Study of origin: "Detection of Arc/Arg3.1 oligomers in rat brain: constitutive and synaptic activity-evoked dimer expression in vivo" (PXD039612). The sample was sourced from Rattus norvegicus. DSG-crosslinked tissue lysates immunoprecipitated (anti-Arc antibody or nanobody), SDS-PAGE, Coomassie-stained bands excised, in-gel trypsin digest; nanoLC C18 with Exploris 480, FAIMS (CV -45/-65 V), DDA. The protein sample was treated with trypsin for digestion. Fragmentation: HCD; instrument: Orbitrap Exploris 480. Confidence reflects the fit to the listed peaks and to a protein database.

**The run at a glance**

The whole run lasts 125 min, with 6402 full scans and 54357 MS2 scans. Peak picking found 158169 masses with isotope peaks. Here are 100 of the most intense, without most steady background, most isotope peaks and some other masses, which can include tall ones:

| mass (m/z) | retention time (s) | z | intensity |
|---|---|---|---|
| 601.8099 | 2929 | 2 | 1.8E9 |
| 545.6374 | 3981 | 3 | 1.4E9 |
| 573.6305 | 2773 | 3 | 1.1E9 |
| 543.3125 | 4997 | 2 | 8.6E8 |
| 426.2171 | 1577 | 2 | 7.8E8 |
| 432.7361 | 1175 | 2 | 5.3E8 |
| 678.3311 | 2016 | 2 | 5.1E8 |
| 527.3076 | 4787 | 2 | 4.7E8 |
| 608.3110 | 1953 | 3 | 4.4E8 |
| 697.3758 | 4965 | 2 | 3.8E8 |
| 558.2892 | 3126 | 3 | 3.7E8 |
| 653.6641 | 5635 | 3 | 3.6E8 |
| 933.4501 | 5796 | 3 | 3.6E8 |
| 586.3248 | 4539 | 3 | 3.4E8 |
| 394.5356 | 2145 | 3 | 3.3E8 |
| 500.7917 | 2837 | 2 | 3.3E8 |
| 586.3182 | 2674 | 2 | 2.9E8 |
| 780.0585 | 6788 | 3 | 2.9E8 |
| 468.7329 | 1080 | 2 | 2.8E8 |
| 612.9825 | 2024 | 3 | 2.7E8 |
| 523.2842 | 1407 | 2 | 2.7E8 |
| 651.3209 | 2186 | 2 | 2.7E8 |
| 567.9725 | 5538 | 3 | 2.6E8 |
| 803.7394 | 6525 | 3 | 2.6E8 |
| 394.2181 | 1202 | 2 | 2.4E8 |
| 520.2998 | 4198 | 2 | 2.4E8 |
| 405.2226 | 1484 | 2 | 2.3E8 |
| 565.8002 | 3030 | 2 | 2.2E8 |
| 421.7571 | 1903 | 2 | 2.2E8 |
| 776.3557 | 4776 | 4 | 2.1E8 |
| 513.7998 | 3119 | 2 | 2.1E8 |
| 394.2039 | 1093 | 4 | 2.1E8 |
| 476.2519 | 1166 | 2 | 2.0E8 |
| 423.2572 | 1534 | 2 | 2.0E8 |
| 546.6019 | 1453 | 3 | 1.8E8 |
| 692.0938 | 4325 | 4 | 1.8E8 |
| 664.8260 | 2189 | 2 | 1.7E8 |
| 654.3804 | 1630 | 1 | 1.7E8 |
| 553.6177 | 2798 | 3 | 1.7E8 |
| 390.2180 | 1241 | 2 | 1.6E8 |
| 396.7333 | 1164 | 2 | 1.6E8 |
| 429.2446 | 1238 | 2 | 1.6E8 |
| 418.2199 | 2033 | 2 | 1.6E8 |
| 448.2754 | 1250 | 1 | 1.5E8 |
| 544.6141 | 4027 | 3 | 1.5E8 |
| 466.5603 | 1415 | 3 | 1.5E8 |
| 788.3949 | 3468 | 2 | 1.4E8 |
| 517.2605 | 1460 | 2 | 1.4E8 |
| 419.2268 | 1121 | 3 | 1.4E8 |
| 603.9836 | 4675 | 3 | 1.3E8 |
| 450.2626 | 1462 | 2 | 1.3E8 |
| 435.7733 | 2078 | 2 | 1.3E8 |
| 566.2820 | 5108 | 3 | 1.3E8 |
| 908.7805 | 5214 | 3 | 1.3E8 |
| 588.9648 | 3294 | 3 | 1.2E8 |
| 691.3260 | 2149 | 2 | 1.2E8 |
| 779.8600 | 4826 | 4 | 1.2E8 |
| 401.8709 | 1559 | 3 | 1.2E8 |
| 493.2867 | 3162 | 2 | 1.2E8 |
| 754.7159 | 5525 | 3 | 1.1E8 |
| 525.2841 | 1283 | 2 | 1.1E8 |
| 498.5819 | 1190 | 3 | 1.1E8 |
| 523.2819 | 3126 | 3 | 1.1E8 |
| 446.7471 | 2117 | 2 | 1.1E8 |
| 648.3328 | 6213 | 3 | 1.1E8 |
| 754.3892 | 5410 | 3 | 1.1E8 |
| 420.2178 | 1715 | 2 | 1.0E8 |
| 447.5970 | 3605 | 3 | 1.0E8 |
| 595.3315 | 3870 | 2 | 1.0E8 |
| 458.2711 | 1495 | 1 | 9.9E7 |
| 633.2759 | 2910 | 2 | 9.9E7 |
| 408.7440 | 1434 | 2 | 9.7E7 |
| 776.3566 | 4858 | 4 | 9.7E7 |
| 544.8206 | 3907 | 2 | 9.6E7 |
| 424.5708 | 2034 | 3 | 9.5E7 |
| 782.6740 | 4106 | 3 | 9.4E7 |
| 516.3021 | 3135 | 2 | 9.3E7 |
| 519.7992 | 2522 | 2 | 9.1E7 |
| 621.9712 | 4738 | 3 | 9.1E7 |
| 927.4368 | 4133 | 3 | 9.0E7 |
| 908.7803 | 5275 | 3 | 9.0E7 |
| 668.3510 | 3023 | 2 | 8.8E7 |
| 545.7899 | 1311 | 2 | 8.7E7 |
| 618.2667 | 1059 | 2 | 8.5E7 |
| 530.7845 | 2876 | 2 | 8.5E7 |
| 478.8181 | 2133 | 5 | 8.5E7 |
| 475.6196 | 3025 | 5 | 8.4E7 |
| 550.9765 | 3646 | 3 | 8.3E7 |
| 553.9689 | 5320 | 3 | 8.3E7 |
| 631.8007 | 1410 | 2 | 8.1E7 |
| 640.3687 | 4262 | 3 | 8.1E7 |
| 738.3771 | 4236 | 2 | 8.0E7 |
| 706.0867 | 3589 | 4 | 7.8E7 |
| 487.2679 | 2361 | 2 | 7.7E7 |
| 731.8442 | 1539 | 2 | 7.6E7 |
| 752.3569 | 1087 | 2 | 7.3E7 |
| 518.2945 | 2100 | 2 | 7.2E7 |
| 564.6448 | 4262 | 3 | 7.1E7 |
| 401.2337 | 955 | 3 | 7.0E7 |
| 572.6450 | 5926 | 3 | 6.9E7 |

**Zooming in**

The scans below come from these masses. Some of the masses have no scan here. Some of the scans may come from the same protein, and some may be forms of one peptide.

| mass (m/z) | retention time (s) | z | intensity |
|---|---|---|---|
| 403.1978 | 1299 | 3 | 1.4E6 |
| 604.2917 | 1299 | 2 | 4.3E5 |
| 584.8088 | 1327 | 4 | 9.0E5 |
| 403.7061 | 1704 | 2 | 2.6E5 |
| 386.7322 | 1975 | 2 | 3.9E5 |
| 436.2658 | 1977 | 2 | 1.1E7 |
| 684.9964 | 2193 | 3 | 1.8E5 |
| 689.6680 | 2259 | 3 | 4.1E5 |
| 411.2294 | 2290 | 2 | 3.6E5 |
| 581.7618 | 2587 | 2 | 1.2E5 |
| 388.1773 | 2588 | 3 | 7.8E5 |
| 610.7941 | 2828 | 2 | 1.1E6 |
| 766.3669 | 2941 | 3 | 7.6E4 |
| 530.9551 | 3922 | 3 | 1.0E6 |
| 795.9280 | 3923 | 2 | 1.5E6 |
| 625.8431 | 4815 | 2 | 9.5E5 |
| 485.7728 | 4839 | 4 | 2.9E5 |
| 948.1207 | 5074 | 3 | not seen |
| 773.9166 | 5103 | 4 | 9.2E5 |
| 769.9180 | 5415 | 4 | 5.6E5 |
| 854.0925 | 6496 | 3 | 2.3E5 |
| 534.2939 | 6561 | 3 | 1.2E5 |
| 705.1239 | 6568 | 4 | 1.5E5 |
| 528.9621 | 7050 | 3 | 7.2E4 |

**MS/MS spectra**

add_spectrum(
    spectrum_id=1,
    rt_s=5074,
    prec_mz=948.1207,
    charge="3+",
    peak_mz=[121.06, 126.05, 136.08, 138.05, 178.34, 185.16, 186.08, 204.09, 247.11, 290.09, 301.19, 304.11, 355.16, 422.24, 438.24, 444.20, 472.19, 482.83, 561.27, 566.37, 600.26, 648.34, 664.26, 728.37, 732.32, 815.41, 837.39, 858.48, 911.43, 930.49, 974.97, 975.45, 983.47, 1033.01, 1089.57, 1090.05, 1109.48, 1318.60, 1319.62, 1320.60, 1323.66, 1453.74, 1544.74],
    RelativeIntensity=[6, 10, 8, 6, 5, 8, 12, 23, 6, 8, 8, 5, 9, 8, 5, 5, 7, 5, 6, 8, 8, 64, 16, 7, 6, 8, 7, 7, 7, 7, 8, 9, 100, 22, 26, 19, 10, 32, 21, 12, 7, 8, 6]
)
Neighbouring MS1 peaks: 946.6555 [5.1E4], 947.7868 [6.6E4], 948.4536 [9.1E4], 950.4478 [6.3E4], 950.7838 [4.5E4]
Proposed sequence: SSEM[+15.9949]NVLVPQGDDYREFPIPEQFK via the M+1 peak - 0.90
Annotated peaks:
136.08  imm. Y
304.11  b3
355.16  internal-PEQ
422.24  y3
600.26  b6-CH4SO
648.34  y5
664.26  b6
858.48  y7
974.97  y16-NH3++
983.47  y16++
1033.01  y17++
1089.57  y18++
1453.74  y11

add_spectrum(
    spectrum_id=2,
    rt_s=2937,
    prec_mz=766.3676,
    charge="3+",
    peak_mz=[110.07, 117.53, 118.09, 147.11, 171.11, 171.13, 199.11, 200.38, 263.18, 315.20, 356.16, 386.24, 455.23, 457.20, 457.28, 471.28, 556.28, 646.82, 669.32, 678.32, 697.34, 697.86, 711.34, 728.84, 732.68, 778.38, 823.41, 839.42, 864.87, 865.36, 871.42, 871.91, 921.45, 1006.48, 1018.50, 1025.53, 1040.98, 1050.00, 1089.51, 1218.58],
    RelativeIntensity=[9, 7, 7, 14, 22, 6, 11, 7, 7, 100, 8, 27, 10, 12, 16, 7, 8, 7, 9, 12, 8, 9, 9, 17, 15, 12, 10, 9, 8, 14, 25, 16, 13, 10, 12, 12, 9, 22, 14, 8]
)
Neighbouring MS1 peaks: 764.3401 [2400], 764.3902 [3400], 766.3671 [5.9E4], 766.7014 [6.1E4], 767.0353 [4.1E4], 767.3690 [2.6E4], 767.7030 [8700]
Proposed sequence: TPSGNVWVTHEEM[+15.9949]ENLAAPAK - 0.99
Annotated peaks:
110.07  imm. H
147.11  y1
171.11  a2
199.11  b2
315.20  y3
356.16  internal-PSGN
386.24  y4
455.23  internal-PSGNV
457.20  b5
457.28  y5
556.28  b6
669.32  b12++
678.32  y12++
728.84  y13++
732.68  y20+++
778.38  y14++
823.41  b8-H2O
871.42  y15++
1006.48  y18++
1025.53  y10-CH4SO
1040.98  y19-H2O++
1050.00  y19++
1218.58  y11

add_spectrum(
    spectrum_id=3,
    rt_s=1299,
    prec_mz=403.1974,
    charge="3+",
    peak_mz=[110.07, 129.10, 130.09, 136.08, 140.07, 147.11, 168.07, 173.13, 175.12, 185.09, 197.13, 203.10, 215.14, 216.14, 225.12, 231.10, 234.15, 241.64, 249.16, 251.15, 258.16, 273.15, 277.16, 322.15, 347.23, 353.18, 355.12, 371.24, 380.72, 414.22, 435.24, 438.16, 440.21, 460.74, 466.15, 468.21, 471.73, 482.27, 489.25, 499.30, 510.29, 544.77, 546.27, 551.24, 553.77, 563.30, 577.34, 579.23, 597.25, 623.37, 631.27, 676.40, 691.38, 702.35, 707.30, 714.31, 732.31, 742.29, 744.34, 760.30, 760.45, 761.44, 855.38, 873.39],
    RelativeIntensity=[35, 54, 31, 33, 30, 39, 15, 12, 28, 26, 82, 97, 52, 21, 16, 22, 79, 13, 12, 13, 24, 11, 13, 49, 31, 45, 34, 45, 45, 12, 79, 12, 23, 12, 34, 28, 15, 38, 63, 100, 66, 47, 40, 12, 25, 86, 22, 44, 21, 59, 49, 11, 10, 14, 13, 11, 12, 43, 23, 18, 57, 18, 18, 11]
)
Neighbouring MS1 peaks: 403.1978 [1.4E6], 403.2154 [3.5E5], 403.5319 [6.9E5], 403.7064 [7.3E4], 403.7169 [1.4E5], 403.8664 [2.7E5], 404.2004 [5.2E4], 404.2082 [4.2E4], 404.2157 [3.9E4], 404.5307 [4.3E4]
Proposed sequence: TEGC[+57.0215]HLYLSK - 0.99
Annotated peaks:
110.07  imm. H
129.10  y1-H2O
130.09  y1-NH3
136.08  imm. Y
147.11  y1
203.10  a2
216.14  y2-H2O
231.10  b2
234.15  y2
347.23  y3
355.12  internal-GC[+57.0215]H
380.72  y6++
414.22  internal-HLY
460.74  y7++
489.25  y8++
510.29  y4
544.77  y9-H2O++
553.77  y9++
623.37  y5

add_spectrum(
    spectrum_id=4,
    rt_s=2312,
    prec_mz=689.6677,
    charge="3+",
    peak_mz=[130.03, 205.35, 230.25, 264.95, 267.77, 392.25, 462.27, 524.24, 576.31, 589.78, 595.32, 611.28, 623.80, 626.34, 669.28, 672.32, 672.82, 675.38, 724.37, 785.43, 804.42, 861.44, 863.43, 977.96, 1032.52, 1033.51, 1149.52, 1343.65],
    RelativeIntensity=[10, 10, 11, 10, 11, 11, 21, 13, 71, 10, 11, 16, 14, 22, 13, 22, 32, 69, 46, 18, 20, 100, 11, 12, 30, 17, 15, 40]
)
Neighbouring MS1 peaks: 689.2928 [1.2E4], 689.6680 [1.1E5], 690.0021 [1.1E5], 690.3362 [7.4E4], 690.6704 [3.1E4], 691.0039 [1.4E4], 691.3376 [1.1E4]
Proposed sequence: LSSGLHEPPGGC[+71.0371]GEVNSLSR - 0.90
Annotated peaks:
462.27  y4
576.31  y5
595.32  b6
623.80  y12++
672.32  y13++
672.82  y13++ isotope
675.38  y6
724.37  b7
804.42  y7
861.44  y8
1032.52  b11
1149.52  y11
1343.65  y13

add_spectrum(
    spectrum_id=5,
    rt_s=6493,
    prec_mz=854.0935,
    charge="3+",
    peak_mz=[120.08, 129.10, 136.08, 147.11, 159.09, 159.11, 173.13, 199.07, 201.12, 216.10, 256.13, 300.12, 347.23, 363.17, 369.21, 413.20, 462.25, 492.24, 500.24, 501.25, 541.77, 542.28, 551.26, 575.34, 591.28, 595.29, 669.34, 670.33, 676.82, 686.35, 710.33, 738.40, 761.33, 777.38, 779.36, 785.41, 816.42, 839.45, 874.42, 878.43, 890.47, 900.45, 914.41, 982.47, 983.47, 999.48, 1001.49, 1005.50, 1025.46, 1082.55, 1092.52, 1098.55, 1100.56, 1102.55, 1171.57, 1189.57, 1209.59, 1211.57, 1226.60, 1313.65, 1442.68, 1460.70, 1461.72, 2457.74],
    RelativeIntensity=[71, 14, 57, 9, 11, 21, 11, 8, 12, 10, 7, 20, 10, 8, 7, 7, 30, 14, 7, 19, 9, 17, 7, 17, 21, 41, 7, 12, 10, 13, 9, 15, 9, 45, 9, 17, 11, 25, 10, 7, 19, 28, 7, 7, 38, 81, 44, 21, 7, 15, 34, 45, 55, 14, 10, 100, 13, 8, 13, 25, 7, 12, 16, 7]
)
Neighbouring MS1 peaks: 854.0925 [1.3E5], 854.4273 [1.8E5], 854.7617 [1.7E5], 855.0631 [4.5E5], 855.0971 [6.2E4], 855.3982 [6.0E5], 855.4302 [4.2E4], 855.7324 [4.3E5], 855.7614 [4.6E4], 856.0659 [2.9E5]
Proposed sequence: KVNAEGSVDTVFSQVC[+57.0215]TYLDSLK - 0.99
Annotated peaks:
120.08  imm. F
129.10  y1-H2O
136.08  imm. Y
147.11  y1
173.13  internal-TV-CO
201.12  internal-TV
216.10  internal-SQ
347.23  y3
363.17  internal-FSQ
462.25  y4
492.24  b10-H2O++
500.24  y8++
501.25  b10++
541.77  b11-H2O++
575.34  y5
686.35  b7
738.40  y6
785.41  b8
839.45  y7
900.45  b9
982.47  y8-NH3
983.47  b10-H2O
999.48  y8
1001.49  b10
1082.55  b11-H2O
1098.55  y9
1100.56  b11
1209.59  y10-NH3
1226.60  y10
1313.65  y11
1442.68  y12-H2O
1460.70  y12
Likely also present: SVSLTC[+57.0215]MINGFYPSDISVEWEK (3+, m/z 854.74): y4 591.28, y6 777.38, y7 890.47, y9 1092.52, y10 1189.57

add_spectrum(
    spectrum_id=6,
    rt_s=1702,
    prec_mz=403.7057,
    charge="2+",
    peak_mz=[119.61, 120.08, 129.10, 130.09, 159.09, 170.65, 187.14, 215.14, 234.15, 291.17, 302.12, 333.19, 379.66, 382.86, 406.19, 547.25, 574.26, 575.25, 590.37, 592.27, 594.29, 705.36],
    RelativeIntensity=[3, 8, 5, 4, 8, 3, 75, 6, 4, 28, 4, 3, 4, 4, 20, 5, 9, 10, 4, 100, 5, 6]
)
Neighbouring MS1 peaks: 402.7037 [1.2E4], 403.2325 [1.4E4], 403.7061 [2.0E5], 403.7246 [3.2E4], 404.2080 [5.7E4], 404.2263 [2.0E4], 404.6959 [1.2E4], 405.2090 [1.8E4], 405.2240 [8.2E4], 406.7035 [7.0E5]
Proposed sequence: TIWDGSK - 0.99
Annotated peaks:
129.10  y1-H2O
130.09  y1-NH3
159.09  imm. W
187.14  a2
215.14  b2
234.15  y2
291.17  y3
406.19  y4
574.26  y5-H2O
592.27  y5
705.36  y6

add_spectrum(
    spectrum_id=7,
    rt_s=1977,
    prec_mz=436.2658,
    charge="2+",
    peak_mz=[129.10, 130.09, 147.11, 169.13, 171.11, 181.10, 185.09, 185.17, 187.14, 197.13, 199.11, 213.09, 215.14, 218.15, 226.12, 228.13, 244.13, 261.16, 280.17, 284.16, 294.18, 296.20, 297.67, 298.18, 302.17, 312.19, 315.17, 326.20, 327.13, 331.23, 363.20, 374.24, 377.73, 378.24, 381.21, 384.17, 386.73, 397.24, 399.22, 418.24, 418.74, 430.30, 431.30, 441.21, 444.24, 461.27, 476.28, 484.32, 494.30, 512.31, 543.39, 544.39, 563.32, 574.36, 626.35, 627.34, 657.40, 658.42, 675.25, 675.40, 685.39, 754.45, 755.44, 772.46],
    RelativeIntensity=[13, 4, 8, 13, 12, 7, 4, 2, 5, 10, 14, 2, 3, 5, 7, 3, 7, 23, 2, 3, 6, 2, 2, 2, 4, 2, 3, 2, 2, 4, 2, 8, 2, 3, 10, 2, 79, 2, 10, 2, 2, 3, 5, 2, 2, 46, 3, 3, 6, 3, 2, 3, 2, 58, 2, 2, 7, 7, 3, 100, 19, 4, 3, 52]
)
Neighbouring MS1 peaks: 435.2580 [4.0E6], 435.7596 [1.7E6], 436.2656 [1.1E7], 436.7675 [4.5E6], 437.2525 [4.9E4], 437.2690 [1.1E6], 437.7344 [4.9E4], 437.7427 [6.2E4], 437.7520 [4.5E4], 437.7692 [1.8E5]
Proposed sequence: VPTISINK - 0.99
Annotated peaks:
129.10  y1-H2O
130.09  y1-NH3
147.11  y1
169.13  a2
171.11  internal-PT-CO
181.10  internal-PT-H2O
187.14  internal-TI-CO
197.13  b2
199.11  internal-PT
215.14  internal-TI
228.13  internal-IN
244.13  y2-NH3
261.16  y2
280.17  b3-H2O
284.16  internal-TIS-H2O
298.18  b3
302.17  internal-TIS
315.17  internal-SIN
374.24  y3
386.73  y7++
399.22  internal-PTIS
444.24  y4-NH3
461.27  y4
512.31  internal-PTISI
574.36  y5
626.35  internal-PTISIN
657.40  y6-H2O
675.40  y6
754.45  y7-H2O
772.46  y7
Likely also present: DPNIVIAK (2+, m/z 435.26): b2 213.09, y2 218.15, b3 327.13, y3 331.23, y4 430.30, y5 543.39

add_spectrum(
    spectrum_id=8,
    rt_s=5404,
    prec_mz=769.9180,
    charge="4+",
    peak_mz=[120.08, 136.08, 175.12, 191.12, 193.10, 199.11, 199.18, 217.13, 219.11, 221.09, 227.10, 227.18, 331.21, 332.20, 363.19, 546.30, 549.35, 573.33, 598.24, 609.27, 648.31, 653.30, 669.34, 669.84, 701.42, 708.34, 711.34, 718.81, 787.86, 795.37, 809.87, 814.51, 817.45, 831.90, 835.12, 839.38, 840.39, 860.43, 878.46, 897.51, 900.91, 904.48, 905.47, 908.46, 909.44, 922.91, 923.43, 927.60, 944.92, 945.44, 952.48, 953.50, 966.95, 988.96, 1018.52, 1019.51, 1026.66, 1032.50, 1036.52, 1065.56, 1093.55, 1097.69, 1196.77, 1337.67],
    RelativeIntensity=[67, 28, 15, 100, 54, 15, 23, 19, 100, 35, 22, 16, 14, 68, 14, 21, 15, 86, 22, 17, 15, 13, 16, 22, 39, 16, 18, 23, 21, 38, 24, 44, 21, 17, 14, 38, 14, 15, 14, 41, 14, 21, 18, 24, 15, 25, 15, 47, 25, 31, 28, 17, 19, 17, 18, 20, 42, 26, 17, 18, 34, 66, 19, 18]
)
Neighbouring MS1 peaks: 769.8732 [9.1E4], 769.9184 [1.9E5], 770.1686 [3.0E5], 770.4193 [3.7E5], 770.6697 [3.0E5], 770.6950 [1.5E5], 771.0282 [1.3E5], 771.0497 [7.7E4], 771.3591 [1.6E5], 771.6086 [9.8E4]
Proposed sequence: AFLLMVSQHQQPQENEVAVLLKPISEK - 0.90
Annotated peaks:
120.08  imm. F
191.12  a2
199.18  internal-LL-CO
219.11  b2
227.18  internal-LL
332.20  b3
363.19  y3
549.35  y10++
573.33  y5
598.24  internal-PQENE
701.42  y6
814.51  y7
897.51  y16++
927.60  y8
1026.66  y9
1097.69  y10
1196.77  y11

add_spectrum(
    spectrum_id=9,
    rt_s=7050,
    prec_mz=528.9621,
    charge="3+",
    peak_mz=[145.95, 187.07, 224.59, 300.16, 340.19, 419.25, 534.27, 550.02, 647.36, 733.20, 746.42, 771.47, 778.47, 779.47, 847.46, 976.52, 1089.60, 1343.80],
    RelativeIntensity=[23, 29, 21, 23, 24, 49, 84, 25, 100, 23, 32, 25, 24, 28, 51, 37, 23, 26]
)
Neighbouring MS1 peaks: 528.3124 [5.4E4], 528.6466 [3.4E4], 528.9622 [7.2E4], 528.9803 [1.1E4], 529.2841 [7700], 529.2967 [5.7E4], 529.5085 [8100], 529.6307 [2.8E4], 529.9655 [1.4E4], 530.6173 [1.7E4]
Proposed sequence: GELVPLETVLDMLR - 0.99
Annotated peaks:
187.07  b2
300.16  b3
340.19  internal-PLE
419.25  y3
534.27  y4
647.36  y5
746.42  y6
847.46  y7
976.52  y8
1089.60  y9

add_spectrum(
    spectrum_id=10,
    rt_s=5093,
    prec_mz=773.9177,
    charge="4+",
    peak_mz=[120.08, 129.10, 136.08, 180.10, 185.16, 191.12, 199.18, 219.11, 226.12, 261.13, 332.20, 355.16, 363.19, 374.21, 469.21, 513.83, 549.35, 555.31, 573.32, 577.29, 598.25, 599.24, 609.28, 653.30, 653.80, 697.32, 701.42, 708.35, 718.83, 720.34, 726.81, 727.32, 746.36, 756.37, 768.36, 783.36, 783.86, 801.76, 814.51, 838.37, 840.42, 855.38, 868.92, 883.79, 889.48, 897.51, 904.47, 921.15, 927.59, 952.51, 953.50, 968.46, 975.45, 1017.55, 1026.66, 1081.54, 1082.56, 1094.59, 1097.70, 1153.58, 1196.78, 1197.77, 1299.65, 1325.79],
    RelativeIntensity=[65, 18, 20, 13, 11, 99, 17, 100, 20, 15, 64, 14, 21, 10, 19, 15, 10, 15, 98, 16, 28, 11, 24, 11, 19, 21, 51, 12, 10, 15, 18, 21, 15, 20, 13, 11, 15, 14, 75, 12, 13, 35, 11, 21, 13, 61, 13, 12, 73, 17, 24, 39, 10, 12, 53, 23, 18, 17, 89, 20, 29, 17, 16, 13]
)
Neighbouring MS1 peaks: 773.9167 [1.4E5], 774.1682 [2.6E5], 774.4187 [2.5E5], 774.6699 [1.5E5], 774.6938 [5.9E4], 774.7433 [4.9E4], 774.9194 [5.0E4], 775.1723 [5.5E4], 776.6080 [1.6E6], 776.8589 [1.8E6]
Relative to scan 8, the neutral mass is about 16.00 Da heavier. Shared peaks include scan 8's y5, y6, y7, y8, y9, y10, y10++ and y16++.
Proposed sequence: AFLLM[+15.9949]VSQHQQPQENEVAVLLKPISEK - 0.90
Annotated peaks:
120.08  imm. F
129.10  y1-H2O
191.12  a2
219.11  b2
226.12  internal-QP
261.13  internal-LM[+15.9949]
332.20  b3
355.16  internal-PQE
363.19  y3
374.21  internal-LLM[+15.9949]
469.21  internal-PQEN
513.83  y9++
549.35  y10++
555.31  y5-H2O
573.32  y5
577.29  b10-H2O++
598.25  internal-PQENE
697.32  internal-PQENEV
701.42  y6
814.51  y7
897.51  y16++
921.15  y24+++
927.59  y8
1026.66  y9
1097.70  y10
1153.58  b10-H2O
1299.65  b11

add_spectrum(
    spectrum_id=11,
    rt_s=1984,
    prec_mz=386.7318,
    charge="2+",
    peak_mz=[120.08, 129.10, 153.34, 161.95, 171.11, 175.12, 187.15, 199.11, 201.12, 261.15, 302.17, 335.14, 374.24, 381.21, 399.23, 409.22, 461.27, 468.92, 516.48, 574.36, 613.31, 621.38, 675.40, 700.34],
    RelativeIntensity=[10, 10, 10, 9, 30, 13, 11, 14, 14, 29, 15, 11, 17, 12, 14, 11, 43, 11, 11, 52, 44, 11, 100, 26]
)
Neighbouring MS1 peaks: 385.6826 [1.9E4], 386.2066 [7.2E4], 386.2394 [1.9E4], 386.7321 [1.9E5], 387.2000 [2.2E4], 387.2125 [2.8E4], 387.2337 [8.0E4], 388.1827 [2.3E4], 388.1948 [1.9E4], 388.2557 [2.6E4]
Against scan 7, the neutral mass is about 99.07 Da lighter. The two peak together, so the shorter may have broken off the longer in the ion source. Shared peaks include scan 7's y2, y3, y4, y5 and y6. Moved by the same mass: scan 7's b3 to 199.11 (b2 here).
Proposed sequence: PTISINK - 0.99
Annotated peaks:
129.10  y1-H2O
171.11  a2
199.11  b2
201.12  internal-IS
261.15  y2
302.17  internal-TIS
374.24  y3
381.21  b4-H2O
399.23  b4
461.27  y4
574.36  y5
675.40  y6

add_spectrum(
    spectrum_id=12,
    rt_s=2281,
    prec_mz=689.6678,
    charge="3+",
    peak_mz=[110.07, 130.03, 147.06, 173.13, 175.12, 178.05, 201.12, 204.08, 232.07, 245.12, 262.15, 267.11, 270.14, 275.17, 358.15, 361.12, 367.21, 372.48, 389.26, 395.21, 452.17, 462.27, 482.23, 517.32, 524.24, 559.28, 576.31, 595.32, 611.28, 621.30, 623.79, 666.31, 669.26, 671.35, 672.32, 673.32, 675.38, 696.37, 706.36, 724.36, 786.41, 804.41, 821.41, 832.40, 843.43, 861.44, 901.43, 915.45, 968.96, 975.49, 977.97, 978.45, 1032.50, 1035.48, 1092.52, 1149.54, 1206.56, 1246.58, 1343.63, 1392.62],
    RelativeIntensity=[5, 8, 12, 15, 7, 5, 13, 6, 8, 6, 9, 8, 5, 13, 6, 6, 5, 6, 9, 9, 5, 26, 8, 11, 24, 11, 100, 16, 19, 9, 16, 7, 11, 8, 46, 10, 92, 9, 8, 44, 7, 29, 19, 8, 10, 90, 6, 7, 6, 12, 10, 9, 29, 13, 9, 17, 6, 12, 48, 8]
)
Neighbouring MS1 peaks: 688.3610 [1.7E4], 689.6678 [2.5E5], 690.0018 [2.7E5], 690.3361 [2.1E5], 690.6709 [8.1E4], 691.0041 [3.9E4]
The same precursor as scan 4. Shared peaks include that scan's y5, y6, y7, y8, y11, y12++, y13 and y13++.
Proposed sequence: LSSGLHEPPGGC[+71.0371]GEVNSLSR - 0.90
Annotated peaks:
110.07  imm. H
173.13  a2
175.12  y1
201.12  b2
204.08  internal-GC[+71.0371]-CO
232.07  internal-GC[+71.0371]
245.12  y2-NH3
262.15  y2
267.11  internal-HE
270.14  b3-H2O
361.12  internal-C[+71.0371]GE
395.21  internal-SGLH
462.27  y4
559.28  y5-NH3
576.31  y5
595.32  b6
623.79  y12++
672.32  y13++
675.38  y6
696.37  a7
706.36  b7-H2O
724.36  b7
786.41  y7-H2O
804.41  y7
821.41  b8
843.43  y8-H2O
861.44  y8
968.96  y19-NH3++
975.49  b10
1032.50  b11
1035.48  y9
1092.52  y10
1149.54  y11
1206.56  b12
1246.58  y12
1343.63  y13
1392.62  b14

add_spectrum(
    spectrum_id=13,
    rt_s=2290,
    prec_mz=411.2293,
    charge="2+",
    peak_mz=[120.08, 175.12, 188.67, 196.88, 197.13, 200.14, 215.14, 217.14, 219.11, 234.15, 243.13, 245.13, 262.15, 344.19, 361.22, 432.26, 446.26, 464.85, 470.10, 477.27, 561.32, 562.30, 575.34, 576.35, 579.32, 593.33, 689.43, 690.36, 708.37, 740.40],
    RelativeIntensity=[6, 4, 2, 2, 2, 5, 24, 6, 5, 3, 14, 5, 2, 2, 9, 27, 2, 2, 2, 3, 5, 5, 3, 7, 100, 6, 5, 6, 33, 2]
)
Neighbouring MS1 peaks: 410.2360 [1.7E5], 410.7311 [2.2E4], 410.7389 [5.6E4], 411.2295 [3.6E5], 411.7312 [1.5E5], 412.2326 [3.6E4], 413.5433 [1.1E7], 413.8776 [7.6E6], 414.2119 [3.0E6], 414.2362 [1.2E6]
Proposed sequence: LEFAVSR - 0.99
Annotated peaks:
120.08  imm. F
175.12  y1
215.14  a2
219.11  internal-FA
243.13  b2
245.13  y2-NH3
262.15  y2
344.19  y3-NH3
361.22  y3
432.26  y4
561.32  y5-H2O
562.30  y5-NH3
579.32  y5
690.36  y6-H2O
708.37  y6

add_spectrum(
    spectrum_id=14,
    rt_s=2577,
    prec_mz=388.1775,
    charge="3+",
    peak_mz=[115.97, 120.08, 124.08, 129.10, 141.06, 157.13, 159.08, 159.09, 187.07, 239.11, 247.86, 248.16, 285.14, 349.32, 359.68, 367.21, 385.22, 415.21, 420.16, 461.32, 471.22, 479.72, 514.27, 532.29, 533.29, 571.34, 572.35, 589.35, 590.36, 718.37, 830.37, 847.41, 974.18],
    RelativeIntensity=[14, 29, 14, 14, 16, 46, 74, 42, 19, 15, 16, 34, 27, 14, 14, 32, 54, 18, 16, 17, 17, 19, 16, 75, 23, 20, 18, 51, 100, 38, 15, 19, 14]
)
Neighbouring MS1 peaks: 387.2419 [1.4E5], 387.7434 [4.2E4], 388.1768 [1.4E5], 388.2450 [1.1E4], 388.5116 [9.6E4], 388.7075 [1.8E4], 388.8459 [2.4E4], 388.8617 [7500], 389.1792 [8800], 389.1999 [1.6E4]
Proposed sequence: DAEEWFHTK - 0.99
Annotated peaks:
120.08  imm. F
129.10  y1-H2O
159.08  a2
159.09  imm. W
187.07  b2
239.11  internal-HT
248.16  y2
285.14  internal-FH
359.68  y5++
367.21  y3-H2O
385.22  y3
415.21  y6-H2O++
471.22  internal-WFH
479.72  y7-H2O++
532.29  y4
718.37  y5
830.37  y6-NH3
847.41  y6

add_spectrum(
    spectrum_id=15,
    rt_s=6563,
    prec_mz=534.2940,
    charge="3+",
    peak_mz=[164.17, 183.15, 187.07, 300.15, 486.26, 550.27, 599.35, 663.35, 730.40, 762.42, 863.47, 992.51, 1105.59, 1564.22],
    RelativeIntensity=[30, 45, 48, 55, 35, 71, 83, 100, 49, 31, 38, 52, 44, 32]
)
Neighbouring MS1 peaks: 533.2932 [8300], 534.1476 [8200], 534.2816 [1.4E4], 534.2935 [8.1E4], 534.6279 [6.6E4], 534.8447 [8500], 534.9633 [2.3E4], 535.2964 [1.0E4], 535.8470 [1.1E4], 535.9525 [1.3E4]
Against scan 9, this peptide measures about 16.00 Da heavier. Shared peaks include that scan's b2 and b3. Moved by the same mass: scan 9's y4 to 550.27, y5 to 663.35, y6 to 762.42, y7 to 863.47, y8 to 992.51.
Proposed sequence: GELVPLETVLDM[+15.9949]LR - 0.99
Annotated peaks:
187.07  b2
300.15  b3
550.27  y4
663.35  y5
762.42  y6
863.47  y7
992.51  y8
1105.59  y9

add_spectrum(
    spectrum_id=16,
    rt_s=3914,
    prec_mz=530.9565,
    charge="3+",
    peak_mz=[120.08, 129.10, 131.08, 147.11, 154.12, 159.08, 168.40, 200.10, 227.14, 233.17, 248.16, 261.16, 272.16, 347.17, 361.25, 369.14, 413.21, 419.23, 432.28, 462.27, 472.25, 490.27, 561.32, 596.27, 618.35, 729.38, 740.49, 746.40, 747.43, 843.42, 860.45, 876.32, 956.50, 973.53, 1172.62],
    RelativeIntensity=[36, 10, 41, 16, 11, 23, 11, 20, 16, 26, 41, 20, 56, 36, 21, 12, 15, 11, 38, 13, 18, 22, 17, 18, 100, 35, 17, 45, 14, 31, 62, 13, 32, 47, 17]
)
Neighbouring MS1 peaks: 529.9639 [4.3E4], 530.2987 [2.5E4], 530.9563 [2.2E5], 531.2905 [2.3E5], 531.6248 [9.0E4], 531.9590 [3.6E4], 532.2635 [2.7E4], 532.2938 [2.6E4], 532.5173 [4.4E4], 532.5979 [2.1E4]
Proposed sequence: SALFAQLNQGEAITK - 0.99
Annotated peaks:
120.08  imm. F
129.10  y1-H2O
131.08  a2
147.11  y1
159.08  b2
200.10  internal-AQ
233.17  internal-LF-CO
248.16  y2
261.16  internal-LF
272.16  b3
347.17  internal-FAQ
361.25  y3
413.21  internal-LNQG
419.23  b4
432.28  y4
462.27  a5
472.25  b5-H2O
490.27  b5
561.32  y5
618.35  y6
729.38  y7-NH3
746.40  y7
843.42  y8-NH3
860.45  y8
956.50  b9-NH3
973.53  y9
1172.62  y11

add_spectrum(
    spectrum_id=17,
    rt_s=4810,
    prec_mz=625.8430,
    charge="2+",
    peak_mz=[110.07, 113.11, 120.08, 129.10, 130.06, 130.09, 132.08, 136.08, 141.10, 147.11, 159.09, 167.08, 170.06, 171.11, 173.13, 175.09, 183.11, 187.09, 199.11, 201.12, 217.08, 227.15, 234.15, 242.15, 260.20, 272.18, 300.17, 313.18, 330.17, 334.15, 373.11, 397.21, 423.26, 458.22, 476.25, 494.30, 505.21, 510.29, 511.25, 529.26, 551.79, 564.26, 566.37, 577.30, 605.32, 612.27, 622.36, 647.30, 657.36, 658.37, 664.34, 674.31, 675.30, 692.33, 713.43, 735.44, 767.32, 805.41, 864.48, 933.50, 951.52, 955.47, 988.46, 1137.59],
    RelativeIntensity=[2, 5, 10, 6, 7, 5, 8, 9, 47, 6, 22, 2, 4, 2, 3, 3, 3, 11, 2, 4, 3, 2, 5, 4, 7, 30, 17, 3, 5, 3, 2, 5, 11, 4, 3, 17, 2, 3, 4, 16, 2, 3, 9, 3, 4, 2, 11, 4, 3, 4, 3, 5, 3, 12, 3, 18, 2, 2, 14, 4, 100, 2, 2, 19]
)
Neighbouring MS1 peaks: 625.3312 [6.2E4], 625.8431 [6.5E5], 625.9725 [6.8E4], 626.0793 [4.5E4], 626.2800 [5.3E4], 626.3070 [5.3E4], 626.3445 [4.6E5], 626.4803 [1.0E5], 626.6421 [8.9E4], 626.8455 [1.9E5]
Proposed sequence: IWSELQAYIK - 0.99
Annotated peaks:
129.10  y1-H2O
130.09  y1-NH3
136.08  imm. Y
147.11  y1
159.09  imm. W
217.08  internal-SE
242.15  internal-LQ
260.20  y2
272.18  a2
300.17  b2
313.18  internal-LQA
330.17  internal-SEL
423.26  y3
458.22  internal-SELQ
476.25  internal-LQAY
494.30  y4
622.36  y5
735.44  y6
864.48  y7
933.50  y8-H2O
951.52  y8
1137.59  y9

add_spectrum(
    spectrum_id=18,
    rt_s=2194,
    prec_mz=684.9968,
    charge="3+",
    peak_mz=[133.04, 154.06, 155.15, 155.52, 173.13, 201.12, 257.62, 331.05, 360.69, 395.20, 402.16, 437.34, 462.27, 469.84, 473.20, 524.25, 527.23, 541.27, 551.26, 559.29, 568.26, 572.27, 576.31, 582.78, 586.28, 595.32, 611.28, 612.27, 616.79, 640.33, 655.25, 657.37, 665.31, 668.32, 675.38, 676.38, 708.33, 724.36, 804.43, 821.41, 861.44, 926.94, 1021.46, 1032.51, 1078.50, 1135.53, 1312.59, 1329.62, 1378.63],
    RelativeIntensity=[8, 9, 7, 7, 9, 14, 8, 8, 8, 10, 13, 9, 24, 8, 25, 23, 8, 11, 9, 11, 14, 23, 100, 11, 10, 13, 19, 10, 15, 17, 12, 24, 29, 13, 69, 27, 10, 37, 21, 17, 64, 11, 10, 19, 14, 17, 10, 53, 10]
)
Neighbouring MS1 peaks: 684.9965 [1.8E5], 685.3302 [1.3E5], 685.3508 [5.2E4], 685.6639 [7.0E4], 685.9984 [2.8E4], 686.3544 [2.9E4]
Compared with scan 4, this peptide measures about 14.01 Da lighter. Recurring here: scan 4's b6, b7, b11, y4, y5, y6, y7 and y8. Shifted by that mass, divided by the ion's charge: scan 4's y11 to 1135.53, y12++ to 616.79, y13 to 1329.62, y13++ to 665.31.
Proposed sequence: LSSGLHEPPGGC[+57.0215]GEVNSLSR - 0.99
Annotated peaks:
133.04  imm. C(cam)
173.13  a2
201.12  b2
395.20  internal-SGLH
462.27  y4
559.29  y5-NH3
568.26  y11++
576.31  y5
595.32  b6
616.79  y12++
657.37  y6-H2O
665.31  y13++
675.38  y6
724.36  b7
804.43  y7
821.41  b8
861.44  y8
926.94  y18++
1021.46  y9
1032.51  b11
1078.50  y10
1135.53  y11
1312.59  y13-NH3
1329.62  y13
1378.63  b14

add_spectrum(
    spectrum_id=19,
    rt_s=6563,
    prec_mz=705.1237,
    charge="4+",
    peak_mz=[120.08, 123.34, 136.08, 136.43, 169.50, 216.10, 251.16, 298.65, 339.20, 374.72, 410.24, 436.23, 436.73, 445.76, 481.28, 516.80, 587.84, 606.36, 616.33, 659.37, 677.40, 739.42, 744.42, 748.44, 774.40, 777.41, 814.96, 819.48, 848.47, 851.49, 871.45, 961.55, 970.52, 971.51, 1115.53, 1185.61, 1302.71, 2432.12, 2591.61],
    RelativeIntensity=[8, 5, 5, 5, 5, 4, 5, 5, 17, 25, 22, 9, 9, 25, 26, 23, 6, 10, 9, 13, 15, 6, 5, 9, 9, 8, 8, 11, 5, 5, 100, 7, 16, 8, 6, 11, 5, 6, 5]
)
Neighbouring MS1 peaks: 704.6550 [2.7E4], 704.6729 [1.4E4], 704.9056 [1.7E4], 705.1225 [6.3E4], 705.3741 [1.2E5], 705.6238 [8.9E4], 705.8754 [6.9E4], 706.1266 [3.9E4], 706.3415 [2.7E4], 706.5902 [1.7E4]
Proposed sequence: [+42.0106]-AKPPAVAAAAAAAASEELSQVPDEELLR - 0.99
Annotated peaks:
216.10  internal-SQ
339.20  b3
374.72  b8++
410.24  b9++
436.23  y7++
436.73  y7++ isotope
445.76  b10++
481.28  b11++
516.80  b12++
587.84  b14++
606.36  b6
659.37  y5
677.40  b7
748.44  b8
774.40  y6
819.48  b9
871.45  y7
961.55  b11
970.52  y8
1185.61  y10

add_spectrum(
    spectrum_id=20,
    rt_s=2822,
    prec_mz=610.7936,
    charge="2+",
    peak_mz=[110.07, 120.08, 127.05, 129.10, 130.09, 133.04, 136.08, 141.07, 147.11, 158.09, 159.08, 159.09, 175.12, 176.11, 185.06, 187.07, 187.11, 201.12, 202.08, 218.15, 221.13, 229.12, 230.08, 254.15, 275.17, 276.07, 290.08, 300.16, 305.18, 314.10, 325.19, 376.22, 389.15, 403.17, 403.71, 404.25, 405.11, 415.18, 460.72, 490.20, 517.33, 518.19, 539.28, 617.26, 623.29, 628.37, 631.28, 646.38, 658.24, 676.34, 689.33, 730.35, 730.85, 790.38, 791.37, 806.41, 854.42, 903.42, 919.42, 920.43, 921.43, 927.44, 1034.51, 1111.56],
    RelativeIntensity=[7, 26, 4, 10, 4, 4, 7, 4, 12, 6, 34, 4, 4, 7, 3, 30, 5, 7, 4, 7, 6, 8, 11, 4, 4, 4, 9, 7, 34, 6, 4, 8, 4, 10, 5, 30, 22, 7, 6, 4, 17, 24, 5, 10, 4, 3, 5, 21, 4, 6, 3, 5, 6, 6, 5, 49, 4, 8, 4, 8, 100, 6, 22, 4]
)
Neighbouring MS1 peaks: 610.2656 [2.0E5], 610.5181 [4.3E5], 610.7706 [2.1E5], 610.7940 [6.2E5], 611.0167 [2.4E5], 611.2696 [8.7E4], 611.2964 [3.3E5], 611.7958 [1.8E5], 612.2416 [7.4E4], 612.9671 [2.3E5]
Proposed sequence: DALDC[+57.0215]EIVSAK - 0.99
Annotated peaks:
129.10  y1-H2O
130.09  y1-NH3
133.04  imm. C(cam)
147.11  y1
159.08  a2
187.07  b2
187.11  internal-VS
201.12  y2-NH3
218.15  y2
229.12  internal-LD
276.07  internal-DC[+57.0215]
290.08  internal-C[+57.0215]E
300.16  b3
305.18  y3
389.15  internal-LDC[+57.0215]
403.17  internal-C[+57.0215]EI
403.71  y7++
404.25  y4
405.11  internal-DC[+57.0215]E
415.18  b4
517.33  y5
518.19  internal-LDC[+57.0215]E
628.37  y6-H2O
646.38  y6
806.41  y7
903.42  y8-H2O
921.43  y8
1034.51  y9

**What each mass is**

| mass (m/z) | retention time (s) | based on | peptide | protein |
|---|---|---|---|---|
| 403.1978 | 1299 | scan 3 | TEGC[+57.0215]HLYLSK | Cap2 |
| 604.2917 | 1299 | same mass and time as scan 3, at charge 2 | TEGC[+57.0215]HLYLSK | Cap2 |
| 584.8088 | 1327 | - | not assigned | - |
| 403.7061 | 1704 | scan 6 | TIWDGSK | Cap2 |
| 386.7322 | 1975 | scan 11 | PTISINK | Cap2 (or a close relative) |
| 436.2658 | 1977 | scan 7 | VPTISINK | Cap2 (or a close relative) |
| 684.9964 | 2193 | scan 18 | LSSGLHEPPGGC[+57.0215]GEVNSLSR | Cap2 |
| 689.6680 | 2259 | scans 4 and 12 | LSSGLHEPPGGC[+71.0371]GEVNSLSR | Cap2 |
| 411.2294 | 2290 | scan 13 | LEFAVSR | Cap2 |
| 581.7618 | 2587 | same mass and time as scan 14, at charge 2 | DAEEWFHTK | - |
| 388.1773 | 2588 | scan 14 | DAEEWFHTK | - |
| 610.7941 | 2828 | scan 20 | DALDC[+57.0215]EIVSAK | Cap2 |
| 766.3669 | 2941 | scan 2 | TPSGNVWVTHEEM[+15.9949]ENLAAPAK | Ppfia2 |
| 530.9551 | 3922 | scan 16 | SALFAQLNQGEAITK | Cap2 |
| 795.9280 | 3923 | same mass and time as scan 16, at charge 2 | SALFAQLNQGEAITK | Cap2 |
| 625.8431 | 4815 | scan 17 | IWSELQAYIK | Cap2 |
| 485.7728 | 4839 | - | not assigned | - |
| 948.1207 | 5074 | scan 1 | SSEM[+15.9949]NVLVPQGDDYREFPIPEQFK via the M+1 peak | Cap2 |
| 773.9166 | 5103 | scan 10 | AFLLM[+15.9949]VSQHQQPQENEVAVLLKPISEK | Cap2 |
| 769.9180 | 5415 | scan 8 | AFLLMVSQHQQPQENEVAVLLKPISEK | Cap2 |
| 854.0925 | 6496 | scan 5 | KVNAEGSVDTVFSQVC[+57.0215]TYLDSLK | Ak1 |
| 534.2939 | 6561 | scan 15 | GELVPLETVLDM[+15.9949]LR | Ak1 |
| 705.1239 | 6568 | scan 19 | [+42.0106]-AKPPAVAAAAAAAASEELSQVPDEELLR | Ccdc85c |
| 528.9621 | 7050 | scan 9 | GELVPLETVLDMLR | Ak1 |

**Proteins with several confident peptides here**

- Scans 1, 3, 4, 6, 7, 8, 10, 11, 12, 13, 16, 17, 18 and 20: 11 peptides of Adenylyl cyclase-associated protein 2 (Cap2, P52481). These scans cover residues 11-17, 21-40, 88-114, 192-201, 262-276 and 408-467 of its 477 residues. 2 of the peptides could also come from a close relative.
- Scans 5, 9 and 15: 2 peptides of Adenylate kinase isoenzyme 1 (Ak1, P39069). These scans cover residues 64-77 and 172-194 of its 194 residues.